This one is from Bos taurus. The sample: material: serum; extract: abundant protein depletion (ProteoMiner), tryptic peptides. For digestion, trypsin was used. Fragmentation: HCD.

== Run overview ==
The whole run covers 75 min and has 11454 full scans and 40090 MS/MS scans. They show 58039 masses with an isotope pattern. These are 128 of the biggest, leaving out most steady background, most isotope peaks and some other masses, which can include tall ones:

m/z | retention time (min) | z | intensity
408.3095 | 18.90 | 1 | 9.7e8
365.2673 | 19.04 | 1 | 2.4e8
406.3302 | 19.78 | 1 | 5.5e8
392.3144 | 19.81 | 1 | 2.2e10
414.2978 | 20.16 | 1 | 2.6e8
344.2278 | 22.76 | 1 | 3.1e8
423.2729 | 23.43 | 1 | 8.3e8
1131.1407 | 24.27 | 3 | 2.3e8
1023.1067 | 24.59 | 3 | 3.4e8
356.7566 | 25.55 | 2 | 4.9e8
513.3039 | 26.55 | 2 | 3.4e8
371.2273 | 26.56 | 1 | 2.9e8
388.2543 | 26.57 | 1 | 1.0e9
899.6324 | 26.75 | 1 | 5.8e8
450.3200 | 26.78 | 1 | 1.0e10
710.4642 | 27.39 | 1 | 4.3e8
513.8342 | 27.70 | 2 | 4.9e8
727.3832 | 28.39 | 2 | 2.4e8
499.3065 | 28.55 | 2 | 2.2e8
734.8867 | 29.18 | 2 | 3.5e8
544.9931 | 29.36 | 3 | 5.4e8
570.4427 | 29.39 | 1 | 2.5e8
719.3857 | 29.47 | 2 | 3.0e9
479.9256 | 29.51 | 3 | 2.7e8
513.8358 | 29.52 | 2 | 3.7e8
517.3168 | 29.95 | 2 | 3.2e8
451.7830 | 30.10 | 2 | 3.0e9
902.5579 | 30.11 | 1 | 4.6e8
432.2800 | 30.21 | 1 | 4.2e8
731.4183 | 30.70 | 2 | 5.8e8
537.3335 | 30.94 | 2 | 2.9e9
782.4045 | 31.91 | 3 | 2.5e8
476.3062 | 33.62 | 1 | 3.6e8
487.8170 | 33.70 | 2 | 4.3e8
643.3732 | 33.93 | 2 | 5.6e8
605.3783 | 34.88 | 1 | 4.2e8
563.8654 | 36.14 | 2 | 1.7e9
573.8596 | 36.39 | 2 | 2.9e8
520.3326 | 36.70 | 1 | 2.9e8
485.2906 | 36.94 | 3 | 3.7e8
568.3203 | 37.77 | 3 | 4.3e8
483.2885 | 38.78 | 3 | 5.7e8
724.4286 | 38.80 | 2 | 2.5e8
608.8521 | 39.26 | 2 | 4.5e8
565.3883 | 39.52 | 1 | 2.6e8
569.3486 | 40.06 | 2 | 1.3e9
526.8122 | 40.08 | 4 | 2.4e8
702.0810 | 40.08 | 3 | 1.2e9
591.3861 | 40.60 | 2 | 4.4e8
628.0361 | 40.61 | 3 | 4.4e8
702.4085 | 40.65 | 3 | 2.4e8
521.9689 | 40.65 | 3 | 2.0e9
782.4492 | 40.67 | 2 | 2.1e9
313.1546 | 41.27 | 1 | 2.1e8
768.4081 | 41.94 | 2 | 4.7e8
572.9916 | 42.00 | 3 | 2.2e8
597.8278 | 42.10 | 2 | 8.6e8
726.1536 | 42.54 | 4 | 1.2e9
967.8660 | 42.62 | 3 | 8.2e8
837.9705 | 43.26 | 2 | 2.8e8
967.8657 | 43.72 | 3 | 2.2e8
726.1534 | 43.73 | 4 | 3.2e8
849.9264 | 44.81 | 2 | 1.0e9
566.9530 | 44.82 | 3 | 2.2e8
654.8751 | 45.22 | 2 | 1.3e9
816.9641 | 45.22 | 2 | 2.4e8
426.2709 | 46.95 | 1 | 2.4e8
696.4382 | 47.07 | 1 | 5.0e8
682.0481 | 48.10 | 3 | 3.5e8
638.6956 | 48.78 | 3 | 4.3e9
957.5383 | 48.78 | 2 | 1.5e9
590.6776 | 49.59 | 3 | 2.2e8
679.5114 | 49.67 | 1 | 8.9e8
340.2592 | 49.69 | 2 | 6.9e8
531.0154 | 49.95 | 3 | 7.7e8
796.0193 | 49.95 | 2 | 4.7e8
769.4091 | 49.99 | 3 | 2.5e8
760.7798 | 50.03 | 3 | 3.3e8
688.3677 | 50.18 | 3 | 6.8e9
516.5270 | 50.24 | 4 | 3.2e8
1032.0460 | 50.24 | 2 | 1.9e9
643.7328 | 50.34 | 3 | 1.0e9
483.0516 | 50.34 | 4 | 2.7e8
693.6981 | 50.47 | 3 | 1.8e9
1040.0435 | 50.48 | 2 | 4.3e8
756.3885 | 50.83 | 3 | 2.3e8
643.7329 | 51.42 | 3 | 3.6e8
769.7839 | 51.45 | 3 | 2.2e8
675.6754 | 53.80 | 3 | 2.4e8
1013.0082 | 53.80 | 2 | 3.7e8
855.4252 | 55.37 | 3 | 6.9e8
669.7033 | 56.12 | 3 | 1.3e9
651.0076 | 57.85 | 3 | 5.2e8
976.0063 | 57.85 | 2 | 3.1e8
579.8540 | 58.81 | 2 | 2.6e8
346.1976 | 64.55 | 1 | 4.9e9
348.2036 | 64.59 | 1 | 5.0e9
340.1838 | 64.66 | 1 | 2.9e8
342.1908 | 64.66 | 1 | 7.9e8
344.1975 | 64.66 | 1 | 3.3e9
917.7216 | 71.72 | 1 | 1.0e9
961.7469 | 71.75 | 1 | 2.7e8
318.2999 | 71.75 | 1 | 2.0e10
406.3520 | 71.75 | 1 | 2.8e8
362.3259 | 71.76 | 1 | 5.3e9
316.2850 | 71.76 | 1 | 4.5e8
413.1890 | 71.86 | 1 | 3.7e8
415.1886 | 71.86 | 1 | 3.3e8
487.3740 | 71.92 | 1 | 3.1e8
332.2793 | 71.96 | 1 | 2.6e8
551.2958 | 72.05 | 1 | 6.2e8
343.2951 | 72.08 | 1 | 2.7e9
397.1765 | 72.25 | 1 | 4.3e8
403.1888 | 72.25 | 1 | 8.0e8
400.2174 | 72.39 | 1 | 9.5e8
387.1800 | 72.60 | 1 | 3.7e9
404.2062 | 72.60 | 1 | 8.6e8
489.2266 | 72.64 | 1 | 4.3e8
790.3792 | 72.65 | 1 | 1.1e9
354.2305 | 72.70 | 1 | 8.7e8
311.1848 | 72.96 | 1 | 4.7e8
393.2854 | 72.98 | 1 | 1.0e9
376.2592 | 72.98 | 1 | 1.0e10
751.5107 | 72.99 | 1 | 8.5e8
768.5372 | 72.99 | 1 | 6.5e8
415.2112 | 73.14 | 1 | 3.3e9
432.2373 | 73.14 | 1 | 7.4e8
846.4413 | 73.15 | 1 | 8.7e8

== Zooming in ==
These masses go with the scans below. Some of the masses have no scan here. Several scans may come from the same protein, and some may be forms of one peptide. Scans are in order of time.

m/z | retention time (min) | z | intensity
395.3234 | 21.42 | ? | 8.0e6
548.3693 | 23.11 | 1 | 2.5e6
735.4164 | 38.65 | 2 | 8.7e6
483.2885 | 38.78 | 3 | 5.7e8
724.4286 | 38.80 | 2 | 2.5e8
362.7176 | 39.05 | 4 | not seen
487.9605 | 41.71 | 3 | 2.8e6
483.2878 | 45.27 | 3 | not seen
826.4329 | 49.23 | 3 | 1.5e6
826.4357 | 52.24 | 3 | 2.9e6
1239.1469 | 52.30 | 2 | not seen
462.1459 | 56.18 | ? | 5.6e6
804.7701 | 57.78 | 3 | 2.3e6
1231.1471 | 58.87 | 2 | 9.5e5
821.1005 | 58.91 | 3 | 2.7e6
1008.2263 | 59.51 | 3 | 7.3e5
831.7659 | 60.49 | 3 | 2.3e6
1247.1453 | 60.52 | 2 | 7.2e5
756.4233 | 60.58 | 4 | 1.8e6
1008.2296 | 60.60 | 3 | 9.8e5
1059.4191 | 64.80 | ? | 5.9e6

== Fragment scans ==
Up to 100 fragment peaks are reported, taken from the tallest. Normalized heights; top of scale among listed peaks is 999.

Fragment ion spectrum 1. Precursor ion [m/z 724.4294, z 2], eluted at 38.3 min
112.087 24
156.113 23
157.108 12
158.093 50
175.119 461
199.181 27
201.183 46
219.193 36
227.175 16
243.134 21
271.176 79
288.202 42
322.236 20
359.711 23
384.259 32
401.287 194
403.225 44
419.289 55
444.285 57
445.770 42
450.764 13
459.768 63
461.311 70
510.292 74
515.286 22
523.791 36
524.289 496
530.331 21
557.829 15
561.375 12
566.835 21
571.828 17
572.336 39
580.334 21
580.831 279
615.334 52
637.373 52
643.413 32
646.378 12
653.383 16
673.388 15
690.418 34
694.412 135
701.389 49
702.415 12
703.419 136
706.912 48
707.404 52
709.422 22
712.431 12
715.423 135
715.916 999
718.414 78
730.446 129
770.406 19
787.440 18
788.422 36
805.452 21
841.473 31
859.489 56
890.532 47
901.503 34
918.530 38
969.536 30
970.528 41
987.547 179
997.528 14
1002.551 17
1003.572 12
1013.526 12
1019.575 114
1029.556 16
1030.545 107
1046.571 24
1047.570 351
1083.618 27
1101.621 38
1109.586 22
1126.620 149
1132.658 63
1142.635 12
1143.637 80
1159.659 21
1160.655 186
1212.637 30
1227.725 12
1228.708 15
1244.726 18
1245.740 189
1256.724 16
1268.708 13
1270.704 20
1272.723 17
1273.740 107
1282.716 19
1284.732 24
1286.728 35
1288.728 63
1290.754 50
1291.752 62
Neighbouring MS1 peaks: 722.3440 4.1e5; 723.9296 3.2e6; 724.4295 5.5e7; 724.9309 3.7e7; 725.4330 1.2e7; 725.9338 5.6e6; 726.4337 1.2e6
Fragment matches:
mz,ion
175.119,y1
288.202,y2
401.287,y3
530.331,y4
643.413,y5
730.446,y6
859.489,y7
987.547,y8
461.311,b1
718.414,b3
805.452,b4
403.225,b4²⁺
918.530,b5
459.768,b5²⁺
1047.570,b6
524.289,b6²⁺
1160.655,b7
580.831,b7²⁺
1273.740,b8
637.373,b8²⁺
157.108,y1-H2O
158.093,y1-NH3
271.176,y2-NH3
384.259,y3-NH3
712.431,y6-H2O
841.473,y7-H2O
969.536,y8-H2O
970.528,y8-NH3
701.389,b3-NH3
787.440,b4-H2O
788.422,b4-NH3
901.503,b5-NH3
450.764,b5-H2O²⁺
1029.556,b6-H2O
1030.545,b6-NH3
515.286,b6-H2O²⁺
1142.635,b7-H2O
1143.637,b7-NH3
571.828,b7-H2O²⁺
1256.724,b8-NH3
561.375,a2
690.418,a3
890.532,a5
1019.575,a6
1132.658,a7
1245.740,a8
715.423,p-H2O²⁺
715.916,p-NH3²⁺
199.181,internal-LI-CO
227.175,internal-LI
243.134,internal-LE
112.087,R-NH3 immonium
Best hit: [iTRAQ8plex]-RQESLELIR
Confidence in the match: 0.99

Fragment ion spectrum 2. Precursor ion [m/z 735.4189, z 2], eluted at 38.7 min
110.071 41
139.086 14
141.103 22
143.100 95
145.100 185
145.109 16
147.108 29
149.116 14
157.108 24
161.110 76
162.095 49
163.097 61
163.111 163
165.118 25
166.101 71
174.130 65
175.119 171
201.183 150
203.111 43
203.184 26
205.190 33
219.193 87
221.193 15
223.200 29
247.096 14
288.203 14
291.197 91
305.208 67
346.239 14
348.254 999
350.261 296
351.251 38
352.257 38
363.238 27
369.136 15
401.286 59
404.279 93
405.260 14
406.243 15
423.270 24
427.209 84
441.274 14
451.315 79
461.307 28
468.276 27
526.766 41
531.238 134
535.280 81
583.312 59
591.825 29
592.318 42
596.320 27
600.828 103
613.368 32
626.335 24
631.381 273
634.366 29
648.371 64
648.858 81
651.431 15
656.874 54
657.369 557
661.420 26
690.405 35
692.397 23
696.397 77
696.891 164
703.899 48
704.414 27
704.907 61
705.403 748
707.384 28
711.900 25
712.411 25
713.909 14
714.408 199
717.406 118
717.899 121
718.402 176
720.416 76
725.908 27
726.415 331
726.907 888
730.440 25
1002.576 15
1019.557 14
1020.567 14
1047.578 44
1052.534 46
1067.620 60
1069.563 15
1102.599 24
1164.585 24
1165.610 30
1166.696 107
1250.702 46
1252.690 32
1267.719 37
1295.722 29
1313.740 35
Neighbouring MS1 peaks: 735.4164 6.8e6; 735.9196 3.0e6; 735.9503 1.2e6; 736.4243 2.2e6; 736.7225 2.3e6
Fragment matches:
mz,ion
175.119,y1
288.203,y2
401.286,y3
461.307,b1
718.402,b3
1069.563,b6
535.280,b6²⁺
591.825,b7²⁺
1295.722,b8
648.371,b8²⁺
157.108,y1-H2O
1052.534,b6-NH3
526.766,b6-NH3²⁺
1165.610,b7-NH3
583.312,b7-NH3²⁺
726.415,p-H2O²⁺
726.907,p-NH3²⁺
Best hit: [iTRAQ8plex]-RQESLELIR, carrying a sodium ion in place of a proton (+21.982 Da) at an undetermined site
Confidence in the match: 0.25
Alternative assignments: another sequence or form - 0.75

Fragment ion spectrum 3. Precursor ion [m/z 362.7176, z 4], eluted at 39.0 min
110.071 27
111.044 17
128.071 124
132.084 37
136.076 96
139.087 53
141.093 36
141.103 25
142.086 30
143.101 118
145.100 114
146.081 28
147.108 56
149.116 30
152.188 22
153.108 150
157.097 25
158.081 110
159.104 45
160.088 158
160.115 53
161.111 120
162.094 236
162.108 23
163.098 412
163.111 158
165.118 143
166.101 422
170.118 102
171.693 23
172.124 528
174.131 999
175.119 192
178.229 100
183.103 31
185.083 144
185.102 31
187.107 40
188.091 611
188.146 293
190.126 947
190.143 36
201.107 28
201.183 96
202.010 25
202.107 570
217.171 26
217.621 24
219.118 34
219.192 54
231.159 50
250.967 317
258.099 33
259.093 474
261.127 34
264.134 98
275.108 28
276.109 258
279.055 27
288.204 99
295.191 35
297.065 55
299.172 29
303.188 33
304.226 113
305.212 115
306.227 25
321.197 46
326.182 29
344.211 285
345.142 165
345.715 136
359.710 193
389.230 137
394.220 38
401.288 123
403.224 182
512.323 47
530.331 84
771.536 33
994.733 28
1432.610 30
Same neutral mass as scan 1, at another charge. Shared peaks include scan 1's b4²⁺, y1, y2, y3 and y4.
Fragment matches:
mz,ion
175.119,y1
288.204,y2
401.288,y3
530.331,y4
231.159,b1²⁺
295.191,b2²⁺
359.710,b3²⁺
403.224,b4²⁺
512.323,y4-H2O
394.220,b4-H2O²⁺
305.212,cleaved tag
Best hit: [iTRAQ8plex]-RQESLELIR
Confidence in the match: 0.90

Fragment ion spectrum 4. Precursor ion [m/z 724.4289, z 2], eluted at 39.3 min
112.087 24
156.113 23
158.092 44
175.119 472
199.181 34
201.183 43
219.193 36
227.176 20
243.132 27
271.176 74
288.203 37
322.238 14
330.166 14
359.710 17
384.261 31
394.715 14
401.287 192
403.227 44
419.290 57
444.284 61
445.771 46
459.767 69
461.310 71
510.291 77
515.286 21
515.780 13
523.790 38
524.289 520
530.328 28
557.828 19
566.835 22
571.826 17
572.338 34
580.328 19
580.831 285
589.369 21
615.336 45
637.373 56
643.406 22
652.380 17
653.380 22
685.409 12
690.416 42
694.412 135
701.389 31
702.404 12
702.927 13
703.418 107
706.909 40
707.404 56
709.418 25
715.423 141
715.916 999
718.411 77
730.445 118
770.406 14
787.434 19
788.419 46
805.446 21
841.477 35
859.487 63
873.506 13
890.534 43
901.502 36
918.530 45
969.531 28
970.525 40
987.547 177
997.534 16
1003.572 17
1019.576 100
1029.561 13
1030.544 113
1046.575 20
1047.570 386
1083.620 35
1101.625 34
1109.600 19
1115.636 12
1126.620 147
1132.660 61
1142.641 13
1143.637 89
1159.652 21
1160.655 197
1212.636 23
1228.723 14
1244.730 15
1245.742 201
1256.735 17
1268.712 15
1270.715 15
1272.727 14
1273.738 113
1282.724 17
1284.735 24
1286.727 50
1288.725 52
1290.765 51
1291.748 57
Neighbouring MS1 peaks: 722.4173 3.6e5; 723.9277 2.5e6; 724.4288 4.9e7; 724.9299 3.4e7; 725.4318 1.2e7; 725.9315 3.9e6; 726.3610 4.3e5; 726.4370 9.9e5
Same precursor as scan 1. The peaks in common include scan 1's y1, y2, y3, y4, y5, y6, y7 and y8.
Fragment matches:
mz,ion
175.119,y1
288.203,y2
401.287,y3
530.328,y4
643.406,y5
730.445,y6
859.487,y7
987.547,y8
461.310,b1
589.369,b2
718.411,b3
805.446,b4
403.227,b4²⁺
918.530,b5
459.767,b5²⁺
1047.570,b6
524.289,b6²⁺
1160.655,b7
580.831,b7²⁺
1273.738,b8
637.373,b8²⁺
158.092,y1-NH3
271.176,y2-NH3
384.261,y3-NH3
841.477,y7-H2O
969.531,y8-H2O
970.525,y8-NH3
572.338,b2-NH3
701.389,b3-NH3
787.434,b4-H2O
788.419,b4-NH3
394.715,b4-NH3²⁺
901.502,b5-NH3
1029.561,b6-H2O
1030.544,b6-NH3
515.286,b6-H2O²⁺
515.780,b6-NH3²⁺
1142.641,b7-H2O
1143.637,b7-NH3
571.826,b7-H2O²⁺
690.416,a3
890.534,a5
1019.576,a6
1132.660,a7
1245.742,a8
715.423,p-H2O²⁺
715.916,p-NH3²⁺
199.181,internal-LI-CO
227.176,internal-LI
243.132,internal-LE
330.166,internal-ESL
112.087,R-NH3 immonium
Best hit: [iTRAQ8plex]-RQESLELIR
Confidence in the match: 0.99

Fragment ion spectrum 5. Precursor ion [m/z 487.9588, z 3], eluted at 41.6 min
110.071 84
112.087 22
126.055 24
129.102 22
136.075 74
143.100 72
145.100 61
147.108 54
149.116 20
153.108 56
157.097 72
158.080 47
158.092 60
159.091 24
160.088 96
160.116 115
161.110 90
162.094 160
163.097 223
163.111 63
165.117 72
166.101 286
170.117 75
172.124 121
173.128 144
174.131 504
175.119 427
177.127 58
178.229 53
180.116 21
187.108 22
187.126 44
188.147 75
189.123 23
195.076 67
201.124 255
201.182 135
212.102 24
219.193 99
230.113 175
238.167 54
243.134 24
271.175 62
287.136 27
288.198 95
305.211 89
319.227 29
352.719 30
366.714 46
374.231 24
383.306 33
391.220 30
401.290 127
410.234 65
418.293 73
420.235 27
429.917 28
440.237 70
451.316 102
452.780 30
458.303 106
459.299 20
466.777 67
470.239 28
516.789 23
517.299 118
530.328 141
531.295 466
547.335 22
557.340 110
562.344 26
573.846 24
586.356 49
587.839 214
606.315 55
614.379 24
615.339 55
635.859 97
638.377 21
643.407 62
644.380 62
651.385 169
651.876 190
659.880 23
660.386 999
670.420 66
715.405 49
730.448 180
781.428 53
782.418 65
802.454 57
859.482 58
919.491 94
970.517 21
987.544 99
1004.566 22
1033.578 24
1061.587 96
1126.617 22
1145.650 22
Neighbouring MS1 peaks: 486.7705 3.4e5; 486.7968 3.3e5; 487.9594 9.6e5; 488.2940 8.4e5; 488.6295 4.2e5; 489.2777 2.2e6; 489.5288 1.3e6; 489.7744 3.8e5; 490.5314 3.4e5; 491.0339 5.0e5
Relative to scan 1, the neutral mass is about 14.01 Da heavier. Recurring here: scan 1's y1, y2, y3, y4, y5, y6, y7 and y8. Moved by the same mass, divided by the ion's charge: scan 1's b4²⁺ to 410.234, b5²⁺ to 466.777, b6 to 1061.587, b6²⁺ to 531.295, b7²⁺ to 587.839.
Fragment matches:
mz,ion
175.119,y1
288.198,y2
401.290,y3
530.328,y4
643.407,y5
730.448,y6
859.482,y7
987.544,y8
238.167,b1²⁺
366.714,b3²⁺
410.234,b4²⁺
466.777,b5²⁺
1061.587,b6
531.295,b6²⁺
587.839,b7²⁺
644.380,b8²⁺
158.092,y1-NH3
271.175,y2-NH3
970.517,y8-NH3
586.356,b2-NH3
715.405,b3-NH3
635.859,b8-NH3²⁺
112.087,R-NH3 immonium
305.211,cleaved tag
Best hit: [iTRAQ8plex]-R[Methyl]QESLELIR
Confidence in the match: 0.90

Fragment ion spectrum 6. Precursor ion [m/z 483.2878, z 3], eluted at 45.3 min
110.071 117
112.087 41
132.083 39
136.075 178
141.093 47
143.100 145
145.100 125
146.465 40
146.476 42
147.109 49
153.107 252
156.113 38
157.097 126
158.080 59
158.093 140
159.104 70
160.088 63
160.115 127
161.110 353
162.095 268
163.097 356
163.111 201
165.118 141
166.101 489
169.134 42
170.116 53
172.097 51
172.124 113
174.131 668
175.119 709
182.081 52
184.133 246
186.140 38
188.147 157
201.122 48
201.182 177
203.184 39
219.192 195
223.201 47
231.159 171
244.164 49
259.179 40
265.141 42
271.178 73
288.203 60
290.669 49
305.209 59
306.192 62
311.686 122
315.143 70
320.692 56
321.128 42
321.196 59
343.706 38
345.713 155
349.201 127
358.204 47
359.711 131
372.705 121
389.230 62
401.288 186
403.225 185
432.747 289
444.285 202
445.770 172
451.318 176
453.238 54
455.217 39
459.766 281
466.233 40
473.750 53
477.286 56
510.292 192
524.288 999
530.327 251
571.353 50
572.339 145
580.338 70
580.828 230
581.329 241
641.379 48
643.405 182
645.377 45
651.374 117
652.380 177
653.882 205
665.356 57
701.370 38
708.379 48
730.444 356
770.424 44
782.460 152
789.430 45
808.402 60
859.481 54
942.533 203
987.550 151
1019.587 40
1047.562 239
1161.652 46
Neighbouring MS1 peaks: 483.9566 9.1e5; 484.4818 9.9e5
The same neutral mass as scan 3, in a different charge state, but 6 min later. Shared peaks include that scan's b1²⁺, b3²⁺, b4²⁺, y1, y2, y3 and y4.
Fragment matches:
mz,ion
175.119,y1
288.203,y2
401.288,y3
530.327,y4
643.405,y5
730.444,y6
859.481,y7
987.550,y8
231.159,b1²⁺
359.711,b3²⁺
403.225,b4²⁺
459.766,b5²⁺
1047.562,b6
524.288,b6²⁺
580.828,b7²⁺
158.093,y1-NH3
271.178,y2-NH3
571.353,b2-H2O
572.339,b2-NH3
477.286,p-H2O³⁺
112.087,R-NH3 immonium
305.209,cleaved tag
581.329,b7²⁺+i
Best hit: [iTRAQ8plex]-RQESLELIR
Confidence in the match: 0.99

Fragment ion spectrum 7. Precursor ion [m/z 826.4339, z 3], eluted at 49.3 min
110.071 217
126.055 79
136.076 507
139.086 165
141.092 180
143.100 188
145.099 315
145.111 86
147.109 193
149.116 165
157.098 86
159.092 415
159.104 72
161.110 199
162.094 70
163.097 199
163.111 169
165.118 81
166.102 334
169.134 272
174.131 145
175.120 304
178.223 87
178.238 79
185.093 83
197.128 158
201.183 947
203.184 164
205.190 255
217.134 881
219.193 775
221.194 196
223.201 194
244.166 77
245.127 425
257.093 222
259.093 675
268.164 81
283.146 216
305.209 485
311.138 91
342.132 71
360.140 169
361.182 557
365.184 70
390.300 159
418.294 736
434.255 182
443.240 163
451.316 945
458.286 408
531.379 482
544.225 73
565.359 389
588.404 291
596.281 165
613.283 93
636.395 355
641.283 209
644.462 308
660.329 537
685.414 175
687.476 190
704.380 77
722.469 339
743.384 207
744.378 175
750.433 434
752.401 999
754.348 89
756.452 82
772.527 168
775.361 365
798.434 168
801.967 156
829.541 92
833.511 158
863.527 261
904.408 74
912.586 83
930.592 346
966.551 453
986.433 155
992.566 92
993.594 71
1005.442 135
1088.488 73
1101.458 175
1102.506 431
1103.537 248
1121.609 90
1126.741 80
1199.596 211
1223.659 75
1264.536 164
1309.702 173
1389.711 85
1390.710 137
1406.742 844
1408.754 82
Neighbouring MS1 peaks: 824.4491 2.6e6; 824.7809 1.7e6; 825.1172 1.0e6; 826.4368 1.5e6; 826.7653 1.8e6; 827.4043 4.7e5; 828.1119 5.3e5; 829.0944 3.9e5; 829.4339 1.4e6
Fragment matches:
mz,ion
175.120,y1
361.182,y3
660.329,y6
775.361,y7
904.408,y8
1005.442,y9
418.294,b1
531.379,b2
644.462,b3
772.527,b4
829.541,b5
930.592,b6
1088.488,y10-CH4SO
912.586,b6-H2O
390.300,a1
Best hit: [iTRAQ8plex]-ILLQGTPVAQM[Oxidation]TEDAIDGER
Confidence in the match: 0.98

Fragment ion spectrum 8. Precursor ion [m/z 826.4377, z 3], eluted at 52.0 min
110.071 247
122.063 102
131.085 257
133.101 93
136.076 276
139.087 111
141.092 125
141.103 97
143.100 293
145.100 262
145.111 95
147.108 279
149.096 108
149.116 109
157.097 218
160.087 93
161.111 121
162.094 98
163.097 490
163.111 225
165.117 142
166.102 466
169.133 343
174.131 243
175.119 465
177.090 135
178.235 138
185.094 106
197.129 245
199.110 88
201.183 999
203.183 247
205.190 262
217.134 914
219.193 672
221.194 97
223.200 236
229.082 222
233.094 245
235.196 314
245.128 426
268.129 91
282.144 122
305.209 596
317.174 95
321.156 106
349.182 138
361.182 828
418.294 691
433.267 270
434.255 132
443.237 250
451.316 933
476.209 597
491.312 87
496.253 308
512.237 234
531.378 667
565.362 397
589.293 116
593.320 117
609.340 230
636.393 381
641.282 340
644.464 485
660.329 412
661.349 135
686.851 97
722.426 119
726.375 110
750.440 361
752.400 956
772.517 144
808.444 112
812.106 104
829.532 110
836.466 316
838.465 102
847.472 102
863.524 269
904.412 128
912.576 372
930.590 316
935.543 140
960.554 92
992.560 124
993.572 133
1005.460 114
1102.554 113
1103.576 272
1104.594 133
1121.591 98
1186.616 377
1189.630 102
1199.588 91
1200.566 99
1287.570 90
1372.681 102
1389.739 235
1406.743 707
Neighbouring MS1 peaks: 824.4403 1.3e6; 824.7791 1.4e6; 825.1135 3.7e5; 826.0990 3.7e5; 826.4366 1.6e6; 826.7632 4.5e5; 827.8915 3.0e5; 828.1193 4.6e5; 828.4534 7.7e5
Same precursor as scan 7, but 3 min later. Shared peaks include scan 7's b2, b3, b4, b5, b6, y1, y3 and y6.
Fragment matches:
mz,ion
175.119,y1
361.182,y3
476.209,y4
589.293,y5
660.329,y6
418.294,b1
531.378,b2
644.464,b3
772.517,b4
829.532,b5
930.590,b6
1287.570,y12-CH4SO
912.576,b6-H2O
305.209,cleaved tag
Best hit: [iTRAQ8plex]-ILLQGTPVAQM[Oxidation]TEDAIDGER
Confidence in the match: 0.90

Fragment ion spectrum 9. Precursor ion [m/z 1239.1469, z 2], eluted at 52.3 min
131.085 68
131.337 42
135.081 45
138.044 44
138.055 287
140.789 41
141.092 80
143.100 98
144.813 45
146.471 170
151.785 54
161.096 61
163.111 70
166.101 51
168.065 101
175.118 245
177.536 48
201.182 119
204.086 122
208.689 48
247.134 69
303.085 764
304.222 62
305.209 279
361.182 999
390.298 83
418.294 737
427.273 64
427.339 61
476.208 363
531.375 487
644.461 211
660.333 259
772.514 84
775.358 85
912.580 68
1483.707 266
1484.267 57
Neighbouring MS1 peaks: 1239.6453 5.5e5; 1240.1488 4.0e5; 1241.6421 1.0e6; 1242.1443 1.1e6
Same neutral mass as scan 7, at another charge, but 3 min later. Recurring here: scan 7's b1, b2, b3, b4, y1, y3, y6 and y7.
Fragment matches:
mz,ion
175.118,y1
361.182,y3
476.208,y4
660.333,y6
775.358,y7
418.294,b1
531.375,b2
644.461,b3
772.514,b4
912.580,b6-H2O
390.298,a1
305.209,cleaved tag
Best hit: [iTRAQ8plex]-ILLQGTPVAQM[Oxidation]TEDAIDGER
Confidence in the match: 0.85
Alternative assignments: [iTRAQ8plex]-ILLQGTP[Oxidation]VAQMTEDAIDGER - 0.05
Localization is not certain.

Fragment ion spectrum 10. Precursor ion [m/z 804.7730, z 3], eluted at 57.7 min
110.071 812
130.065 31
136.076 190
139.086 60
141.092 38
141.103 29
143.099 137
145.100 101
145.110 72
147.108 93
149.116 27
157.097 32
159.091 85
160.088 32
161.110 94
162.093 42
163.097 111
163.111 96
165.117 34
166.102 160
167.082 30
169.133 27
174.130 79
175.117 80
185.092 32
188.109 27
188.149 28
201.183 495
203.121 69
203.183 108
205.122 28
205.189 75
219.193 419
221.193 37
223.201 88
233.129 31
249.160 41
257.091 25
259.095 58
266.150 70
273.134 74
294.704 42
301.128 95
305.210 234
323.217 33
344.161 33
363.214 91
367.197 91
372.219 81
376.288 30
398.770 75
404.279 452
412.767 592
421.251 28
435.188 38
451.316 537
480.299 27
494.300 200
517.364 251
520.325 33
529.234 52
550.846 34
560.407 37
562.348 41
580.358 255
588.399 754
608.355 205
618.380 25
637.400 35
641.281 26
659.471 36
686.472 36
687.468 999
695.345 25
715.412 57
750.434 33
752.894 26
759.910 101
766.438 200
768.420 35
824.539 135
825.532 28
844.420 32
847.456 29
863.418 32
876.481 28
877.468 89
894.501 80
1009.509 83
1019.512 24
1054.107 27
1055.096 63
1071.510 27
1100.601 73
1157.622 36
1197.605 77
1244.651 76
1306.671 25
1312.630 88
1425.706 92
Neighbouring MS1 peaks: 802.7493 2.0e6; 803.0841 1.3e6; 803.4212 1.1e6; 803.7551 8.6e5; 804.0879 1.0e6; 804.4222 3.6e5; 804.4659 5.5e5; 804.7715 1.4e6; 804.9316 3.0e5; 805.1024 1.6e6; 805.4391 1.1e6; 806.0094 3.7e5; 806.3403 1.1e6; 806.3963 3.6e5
Fragment matches:
mz,ion
451.316,y1
580.358,y2
766.438,y3
894.501,y4
1009.509,y5
1197.605,y7
1312.630,y8
1425.706,y9
863.418,y11²⁺
404.279,b1
517.364,b2
588.399,b3
687.468,b4
824.539,b5
412.767,b5²⁺
494.300,b6²⁺
550.846,b7²⁺
608.355,b8²⁺
759.910,b11²⁺
562.348,y2-H2O
876.481,y4-H2O
877.468,y4-NH3
376.288,a1
560.407,a3
659.471,a4
273.134,internal-HY-CO
301.128,internal-HY
421.251,internal-IAVH
110.071,H immonium
136.076,Y immonium
159.091,W immonium
305.210,cleaved tag
Best hit: [iTRAQ8plex]-VIAVHYLDSTDQWEK[iTRAQ8plex]
Confidence in the match: 0.99

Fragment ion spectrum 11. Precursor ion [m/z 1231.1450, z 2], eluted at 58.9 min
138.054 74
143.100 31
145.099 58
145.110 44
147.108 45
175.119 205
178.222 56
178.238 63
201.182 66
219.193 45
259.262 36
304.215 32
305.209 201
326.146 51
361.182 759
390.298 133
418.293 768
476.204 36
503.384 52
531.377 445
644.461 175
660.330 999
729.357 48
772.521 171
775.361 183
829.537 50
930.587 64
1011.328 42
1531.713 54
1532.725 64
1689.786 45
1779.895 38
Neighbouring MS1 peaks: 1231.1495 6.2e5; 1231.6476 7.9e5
Relative to scan 9, this peptide measures about 16.00 Da lighter. Recurring here: scan 9's b2, b3, b4, y1, y3, y4, y6 and y7.
Fragment matches:
mz,ion
175.119,y1
361.182,y3
476.204,y4
660.330,y6
775.361,y7
1531.713,y14
1689.786,y16
418.293,b1
531.377,b2
644.461,b3
772.521,b4
829.537,b5
930.587,b6
390.298,a1
503.384,a2
305.209,cleaved tag
1532.725,y14+i
Best hit: [iTRAQ8plex]-ILLQGTPVAQMTEDAIDGER
Confidence in the match: 0.99

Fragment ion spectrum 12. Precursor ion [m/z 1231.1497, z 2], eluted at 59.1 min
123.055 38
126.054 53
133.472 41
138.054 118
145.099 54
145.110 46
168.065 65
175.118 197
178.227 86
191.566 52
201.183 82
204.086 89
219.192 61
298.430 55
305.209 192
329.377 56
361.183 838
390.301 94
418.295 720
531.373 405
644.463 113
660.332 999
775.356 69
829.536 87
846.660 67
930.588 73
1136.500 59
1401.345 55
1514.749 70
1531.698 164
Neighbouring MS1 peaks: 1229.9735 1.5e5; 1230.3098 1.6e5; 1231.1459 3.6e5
Same precursor as scan 11 and at about the same time. Shared peaks include that scan's b3, b5, b6, y1, y3, y6, y7 and y14.
Fragment matches:
mz,ion
175.118,y1
361.183,y3
660.332,y6
775.356,y7
1531.698,y14
418.295,b1
531.373,b2
644.463,b3
829.536,b5
930.588,b6
390.301,a1
305.209,cleaved tag
Best hit: [iTRAQ8plex]-ILLQGTPVAQMTEDAIDGER
Confidence in the match: 0.99

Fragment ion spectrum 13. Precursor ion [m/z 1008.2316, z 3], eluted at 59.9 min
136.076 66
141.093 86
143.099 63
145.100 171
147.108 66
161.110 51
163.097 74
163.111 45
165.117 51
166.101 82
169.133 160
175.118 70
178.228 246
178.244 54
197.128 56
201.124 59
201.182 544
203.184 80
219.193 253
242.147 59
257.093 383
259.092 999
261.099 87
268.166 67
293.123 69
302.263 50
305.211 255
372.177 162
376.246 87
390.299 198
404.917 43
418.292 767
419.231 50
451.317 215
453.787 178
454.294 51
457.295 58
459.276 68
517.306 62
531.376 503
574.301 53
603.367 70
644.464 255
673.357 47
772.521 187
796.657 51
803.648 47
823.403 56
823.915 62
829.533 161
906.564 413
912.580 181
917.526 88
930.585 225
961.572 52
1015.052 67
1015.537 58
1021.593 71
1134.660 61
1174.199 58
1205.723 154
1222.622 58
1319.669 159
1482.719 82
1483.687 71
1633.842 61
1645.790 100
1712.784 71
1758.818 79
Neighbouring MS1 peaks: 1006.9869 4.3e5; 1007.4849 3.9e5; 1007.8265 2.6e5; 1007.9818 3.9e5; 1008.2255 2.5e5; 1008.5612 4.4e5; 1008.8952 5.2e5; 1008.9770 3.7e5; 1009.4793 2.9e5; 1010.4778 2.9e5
Compared with scan 8, this peptide measures about 545.38 Da heavier. Shared peaks include scan 8's b1, b2, b3, b4, b5 and b6. Shifted by that mass: that scan's y3 to 906.564 (y5 here), y4 to 1021.593 (y6 here), y5 to 1134.660 (y7 here), y6 to 1205.723 (y8 here).
Fragment matches:
mz,ion
451.317,y1
906.564,y5
453.787,y5²⁺
1021.593,y6
1134.660,y7
1205.723,y8
603.367,y8²⁺
418.292,b1
531.376,b2
644.464,b3
772.521,b4
829.533,b5
930.585,b6
912.580,b6-H2O
390.299,a1
268.166,internal-PVA
305.211,cleaved tag
Best hit: [iTRAQ8plex]-ILLQGTPVAQM[Oxidation]TEDAIDGERLK[iTRAQ8plex]
Confidence in the match: 0.90

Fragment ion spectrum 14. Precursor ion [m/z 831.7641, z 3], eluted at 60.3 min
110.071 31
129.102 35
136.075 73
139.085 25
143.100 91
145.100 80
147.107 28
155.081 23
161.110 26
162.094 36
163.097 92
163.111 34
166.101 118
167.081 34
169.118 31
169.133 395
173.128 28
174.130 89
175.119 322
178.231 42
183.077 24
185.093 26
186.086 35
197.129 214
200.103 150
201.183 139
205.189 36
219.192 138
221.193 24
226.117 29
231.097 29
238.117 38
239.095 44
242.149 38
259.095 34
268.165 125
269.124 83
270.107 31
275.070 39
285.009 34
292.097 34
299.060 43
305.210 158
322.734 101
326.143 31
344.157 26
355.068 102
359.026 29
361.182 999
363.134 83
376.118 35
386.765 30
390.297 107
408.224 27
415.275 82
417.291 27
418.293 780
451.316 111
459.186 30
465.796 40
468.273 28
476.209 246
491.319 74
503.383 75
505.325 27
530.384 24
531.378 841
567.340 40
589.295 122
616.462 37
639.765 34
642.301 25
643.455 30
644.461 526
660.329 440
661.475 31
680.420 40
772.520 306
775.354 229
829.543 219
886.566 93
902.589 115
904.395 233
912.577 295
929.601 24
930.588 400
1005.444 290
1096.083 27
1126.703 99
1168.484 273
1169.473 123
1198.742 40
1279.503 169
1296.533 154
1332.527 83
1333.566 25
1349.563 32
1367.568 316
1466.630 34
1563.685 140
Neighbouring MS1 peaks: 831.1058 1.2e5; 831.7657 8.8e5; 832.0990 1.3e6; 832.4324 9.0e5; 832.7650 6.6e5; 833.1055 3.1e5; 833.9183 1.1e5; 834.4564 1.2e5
Relative to scan 12, this peptide measures about 31.99 Da heavier. Shared peaks include scan 12's b2, b3, b5, b6, y1, y3, y6 and y7. Shifted by that mass: scan 12's y14 to 1563.685.
Fragment matches:
mz,ion
175.119,y1
361.182,y3
476.209,y4
589.295,y5
660.329,y6
775.354,y7
904.395,y8
1005.444,y9
1168.484,y10
1296.533,y11
1367.568,y12
1466.630,y13
1563.685,y14
418.293,b1
531.378,b2
644.461,b3
772.520,b4
829.543,b5
930.588,b6
1126.703,b8
344.157,y3-NH3
459.186,y4-NH3
1279.503,y11-NH3
639.765,y11-H2O²⁺
1349.563,y12-H2O
912.577,b6-H2O
390.297,a1
503.383,a2
616.462,a3
902.589,a6
169.133,internal-PV-CO
186.086,internal-QG
197.129,internal-PV
200.103,internal-AQ
231.097,internal-TE
242.149,internal-LQ
268.165,internal-PVA
292.097,internal-QM[Dioxidation]
363.134,internal-AQM[Dioxidation]
305.210,cleaved tag
Best hit: [iTRAQ8plex]-ILLQGTPVAQM[Dioxidation]TEDAIDGER
Confidence in the match: 0.90

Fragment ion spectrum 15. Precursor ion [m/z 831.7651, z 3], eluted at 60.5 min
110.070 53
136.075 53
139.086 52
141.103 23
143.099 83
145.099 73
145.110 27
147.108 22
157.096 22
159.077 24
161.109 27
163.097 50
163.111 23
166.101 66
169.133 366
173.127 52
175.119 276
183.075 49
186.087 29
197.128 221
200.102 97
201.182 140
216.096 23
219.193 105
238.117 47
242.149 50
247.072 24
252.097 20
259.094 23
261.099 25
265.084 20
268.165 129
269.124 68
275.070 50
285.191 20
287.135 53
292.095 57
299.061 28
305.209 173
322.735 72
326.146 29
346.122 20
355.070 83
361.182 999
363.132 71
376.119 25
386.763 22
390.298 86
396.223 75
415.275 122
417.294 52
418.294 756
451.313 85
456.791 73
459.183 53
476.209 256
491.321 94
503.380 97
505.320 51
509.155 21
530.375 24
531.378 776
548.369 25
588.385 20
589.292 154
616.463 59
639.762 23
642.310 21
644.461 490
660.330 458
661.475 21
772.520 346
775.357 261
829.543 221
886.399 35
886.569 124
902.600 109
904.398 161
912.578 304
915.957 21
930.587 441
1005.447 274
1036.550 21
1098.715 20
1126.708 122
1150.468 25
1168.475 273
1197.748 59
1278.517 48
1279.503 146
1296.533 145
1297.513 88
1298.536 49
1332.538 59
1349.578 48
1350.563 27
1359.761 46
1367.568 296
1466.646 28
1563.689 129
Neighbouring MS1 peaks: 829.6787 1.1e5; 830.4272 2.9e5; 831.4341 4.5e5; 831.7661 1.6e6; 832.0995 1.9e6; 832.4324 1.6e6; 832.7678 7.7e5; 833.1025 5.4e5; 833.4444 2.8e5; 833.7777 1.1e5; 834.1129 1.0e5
The same precursor as scan 14 and at about the same time. Shared peaks include that scan's y7, y8, y9, y10, y11, y12, y13 and y14.
Fragment matches:
mz,ion
175.119,y1
361.182,y3
476.209,y4
589.292,y5
660.330,y6
775.357,y7
904.398,y8
1005.447,y9
1168.475,y10
1296.533,y11
1367.568,y12
1466.646,y13
1563.689,y14
418.294,b1
531.378,b2
644.461,b3
772.520,b4
829.543,b5
930.587,b6
1126.708,b8
1197.748,b9
287.135,y2-NH3
459.183,y4-NH3
1150.468,y10-H2O
1278.517,y11-H2O
1279.503,y11-NH3
639.762,y11-H2O²⁺
912.578,b6-H2O
390.298,a1
503.380,a2
616.463,a3
902.600,a6
1098.715,a8
159.077,internal-GT
169.133,internal-PV-CO
186.087,internal-QG
197.128,internal-PV
200.102,internal-AQ
242.149,internal-LQ
247.072,internal-M[Dioxidation]T-H2O
265.084,internal-M[Dioxidation]T
268.165,internal-PVA
292.095,internal-QM[Dioxidation]
346.122,internal-TED
363.132,internal-AQM[Dioxidation]
396.223,internal-PVAQ
509.155,internal-M[Dioxidation]TED
305.209,cleaved tag
Best hit: [iTRAQ8plex]-ILLQGTPVAQM[Dioxidation]TEDAIDGER
Confidence in the match: 0.90

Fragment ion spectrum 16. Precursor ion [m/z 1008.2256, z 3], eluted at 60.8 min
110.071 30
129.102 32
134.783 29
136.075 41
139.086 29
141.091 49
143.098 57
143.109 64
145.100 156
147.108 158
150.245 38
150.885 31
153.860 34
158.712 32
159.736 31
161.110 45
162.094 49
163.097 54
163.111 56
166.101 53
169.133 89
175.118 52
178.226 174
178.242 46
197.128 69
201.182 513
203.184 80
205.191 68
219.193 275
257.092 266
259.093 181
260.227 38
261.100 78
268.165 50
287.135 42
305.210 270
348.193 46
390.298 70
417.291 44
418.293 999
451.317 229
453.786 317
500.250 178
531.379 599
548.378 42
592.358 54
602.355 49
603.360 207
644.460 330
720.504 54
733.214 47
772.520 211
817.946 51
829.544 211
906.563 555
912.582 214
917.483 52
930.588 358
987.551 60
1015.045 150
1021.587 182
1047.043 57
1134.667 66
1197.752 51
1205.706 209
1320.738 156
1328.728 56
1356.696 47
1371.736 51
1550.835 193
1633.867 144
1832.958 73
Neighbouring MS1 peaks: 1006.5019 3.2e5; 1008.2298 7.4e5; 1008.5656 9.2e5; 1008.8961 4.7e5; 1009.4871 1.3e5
The same precursor as scan 13. Recurring here: that scan's b6, y1, y5, y5²⁺, y6, y7, y8 and y8²⁺.
Fragment matches:
mz,ion
451.317,y1
720.504,y3
906.563,y5
453.786,y5²⁺
1021.587,y6
1134.667,y7
1205.706,y8
603.360,y8²⁺
1320.738,y9
1550.835,y11
1047.043,y16²⁺
418.293,b1
531.379,b2
644.460,b3
772.520,b4
829.544,b5
930.588,b6
1197.752,b9
1633.867,y12-CH4SO
1832.958,y14-CH4SO
1015.045,y16-CH4SO²⁺
912.582,b6-H2O
390.298,a1
169.133,internal-PV-CO
197.128,internal-PV
268.165,internal-PVA
287.135,internal-QGT
305.210,cleaved tag
Best hit: [iTRAQ8plex]-ILLQGTPVAQM[Oxidation]TEDAIDGERLK[iTRAQ8plex]
Confidence in the match: 0.99

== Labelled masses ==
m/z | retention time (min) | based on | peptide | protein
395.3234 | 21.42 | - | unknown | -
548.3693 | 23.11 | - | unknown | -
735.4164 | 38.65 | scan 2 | [iTRAQ8plex]-RQESLELIR and a sodium ion in place of a proton (+21.982 Da), position not fixed by the fragments (only a guess) | C3, if the peptide is right
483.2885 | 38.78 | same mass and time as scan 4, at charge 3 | [iTRAQ8plex]-RQESLELIR | C3
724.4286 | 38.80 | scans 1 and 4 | [iTRAQ8plex]-RQESLELIR | C3
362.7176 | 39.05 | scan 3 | [iTRAQ8plex]-RQESLELIR | C3
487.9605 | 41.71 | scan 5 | [iTRAQ8plex]-R[Methyl]QESLELIR | C3
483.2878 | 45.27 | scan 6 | [iTRAQ8plex]-RQESLELIR | C3
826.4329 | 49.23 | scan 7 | [iTRAQ8plex]-ILLQGTPVAQM[Oxidation]TEDAIDGER | C3
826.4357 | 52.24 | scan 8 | [iTRAQ8plex]-ILLQGTPVAQM[Oxidation]TEDAIDGER | C3
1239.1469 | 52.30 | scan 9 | [iTRAQ8plex]-ILLQGTPVAQM[Oxidation]TEDAIDGER (site uncertain) | C3
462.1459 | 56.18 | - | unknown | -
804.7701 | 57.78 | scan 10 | [iTRAQ8plex]-VIAVHYLDSTDQWEK[iTRAQ8plex] | C3
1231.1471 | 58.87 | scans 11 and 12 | [iTRAQ8plex]-ILLQGTPVAQMTEDAIDGER | C3
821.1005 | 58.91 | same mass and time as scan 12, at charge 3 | [iTRAQ8plex]-ILLQGTPVAQMTEDAIDGER | C3
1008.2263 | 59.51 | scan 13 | [iTRAQ8plex]-ILLQGTPVAQM[Oxidation]TEDAIDGERLK[iTRAQ8plex] | C3
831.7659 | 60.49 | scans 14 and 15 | [iTRAQ8plex]-ILLQGTPVAQM[Dioxidation]TEDAIDGER | C3
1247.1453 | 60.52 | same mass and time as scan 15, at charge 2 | [iTRAQ8plex]-ILLQGTPVAQM[Dioxidation]TEDAIDGER | C3
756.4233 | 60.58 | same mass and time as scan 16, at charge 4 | [iTRAQ8plex]-ILLQGTPVAQM[Oxidation]TEDAIDGERLK[iTRAQ8plex] | C3
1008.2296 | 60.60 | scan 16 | [iTRAQ8plex]-ILLQGTPVAQM[Oxidation]TEDAIDGERLK[iTRAQ8plex] | C3
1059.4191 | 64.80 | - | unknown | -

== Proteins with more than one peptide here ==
- Scans 1, 3, 4, 5, 6, 7, 8, 9, 10, 11, 12, 13, 14, 15 and 16: 4 peptides of Complement C3 (C3, Q2UVX4, Bos taurus). These scans cover residues 979-1000, 1021-1035 and 1041-1049 of its 1661 residues. Scan 2 may belong here too.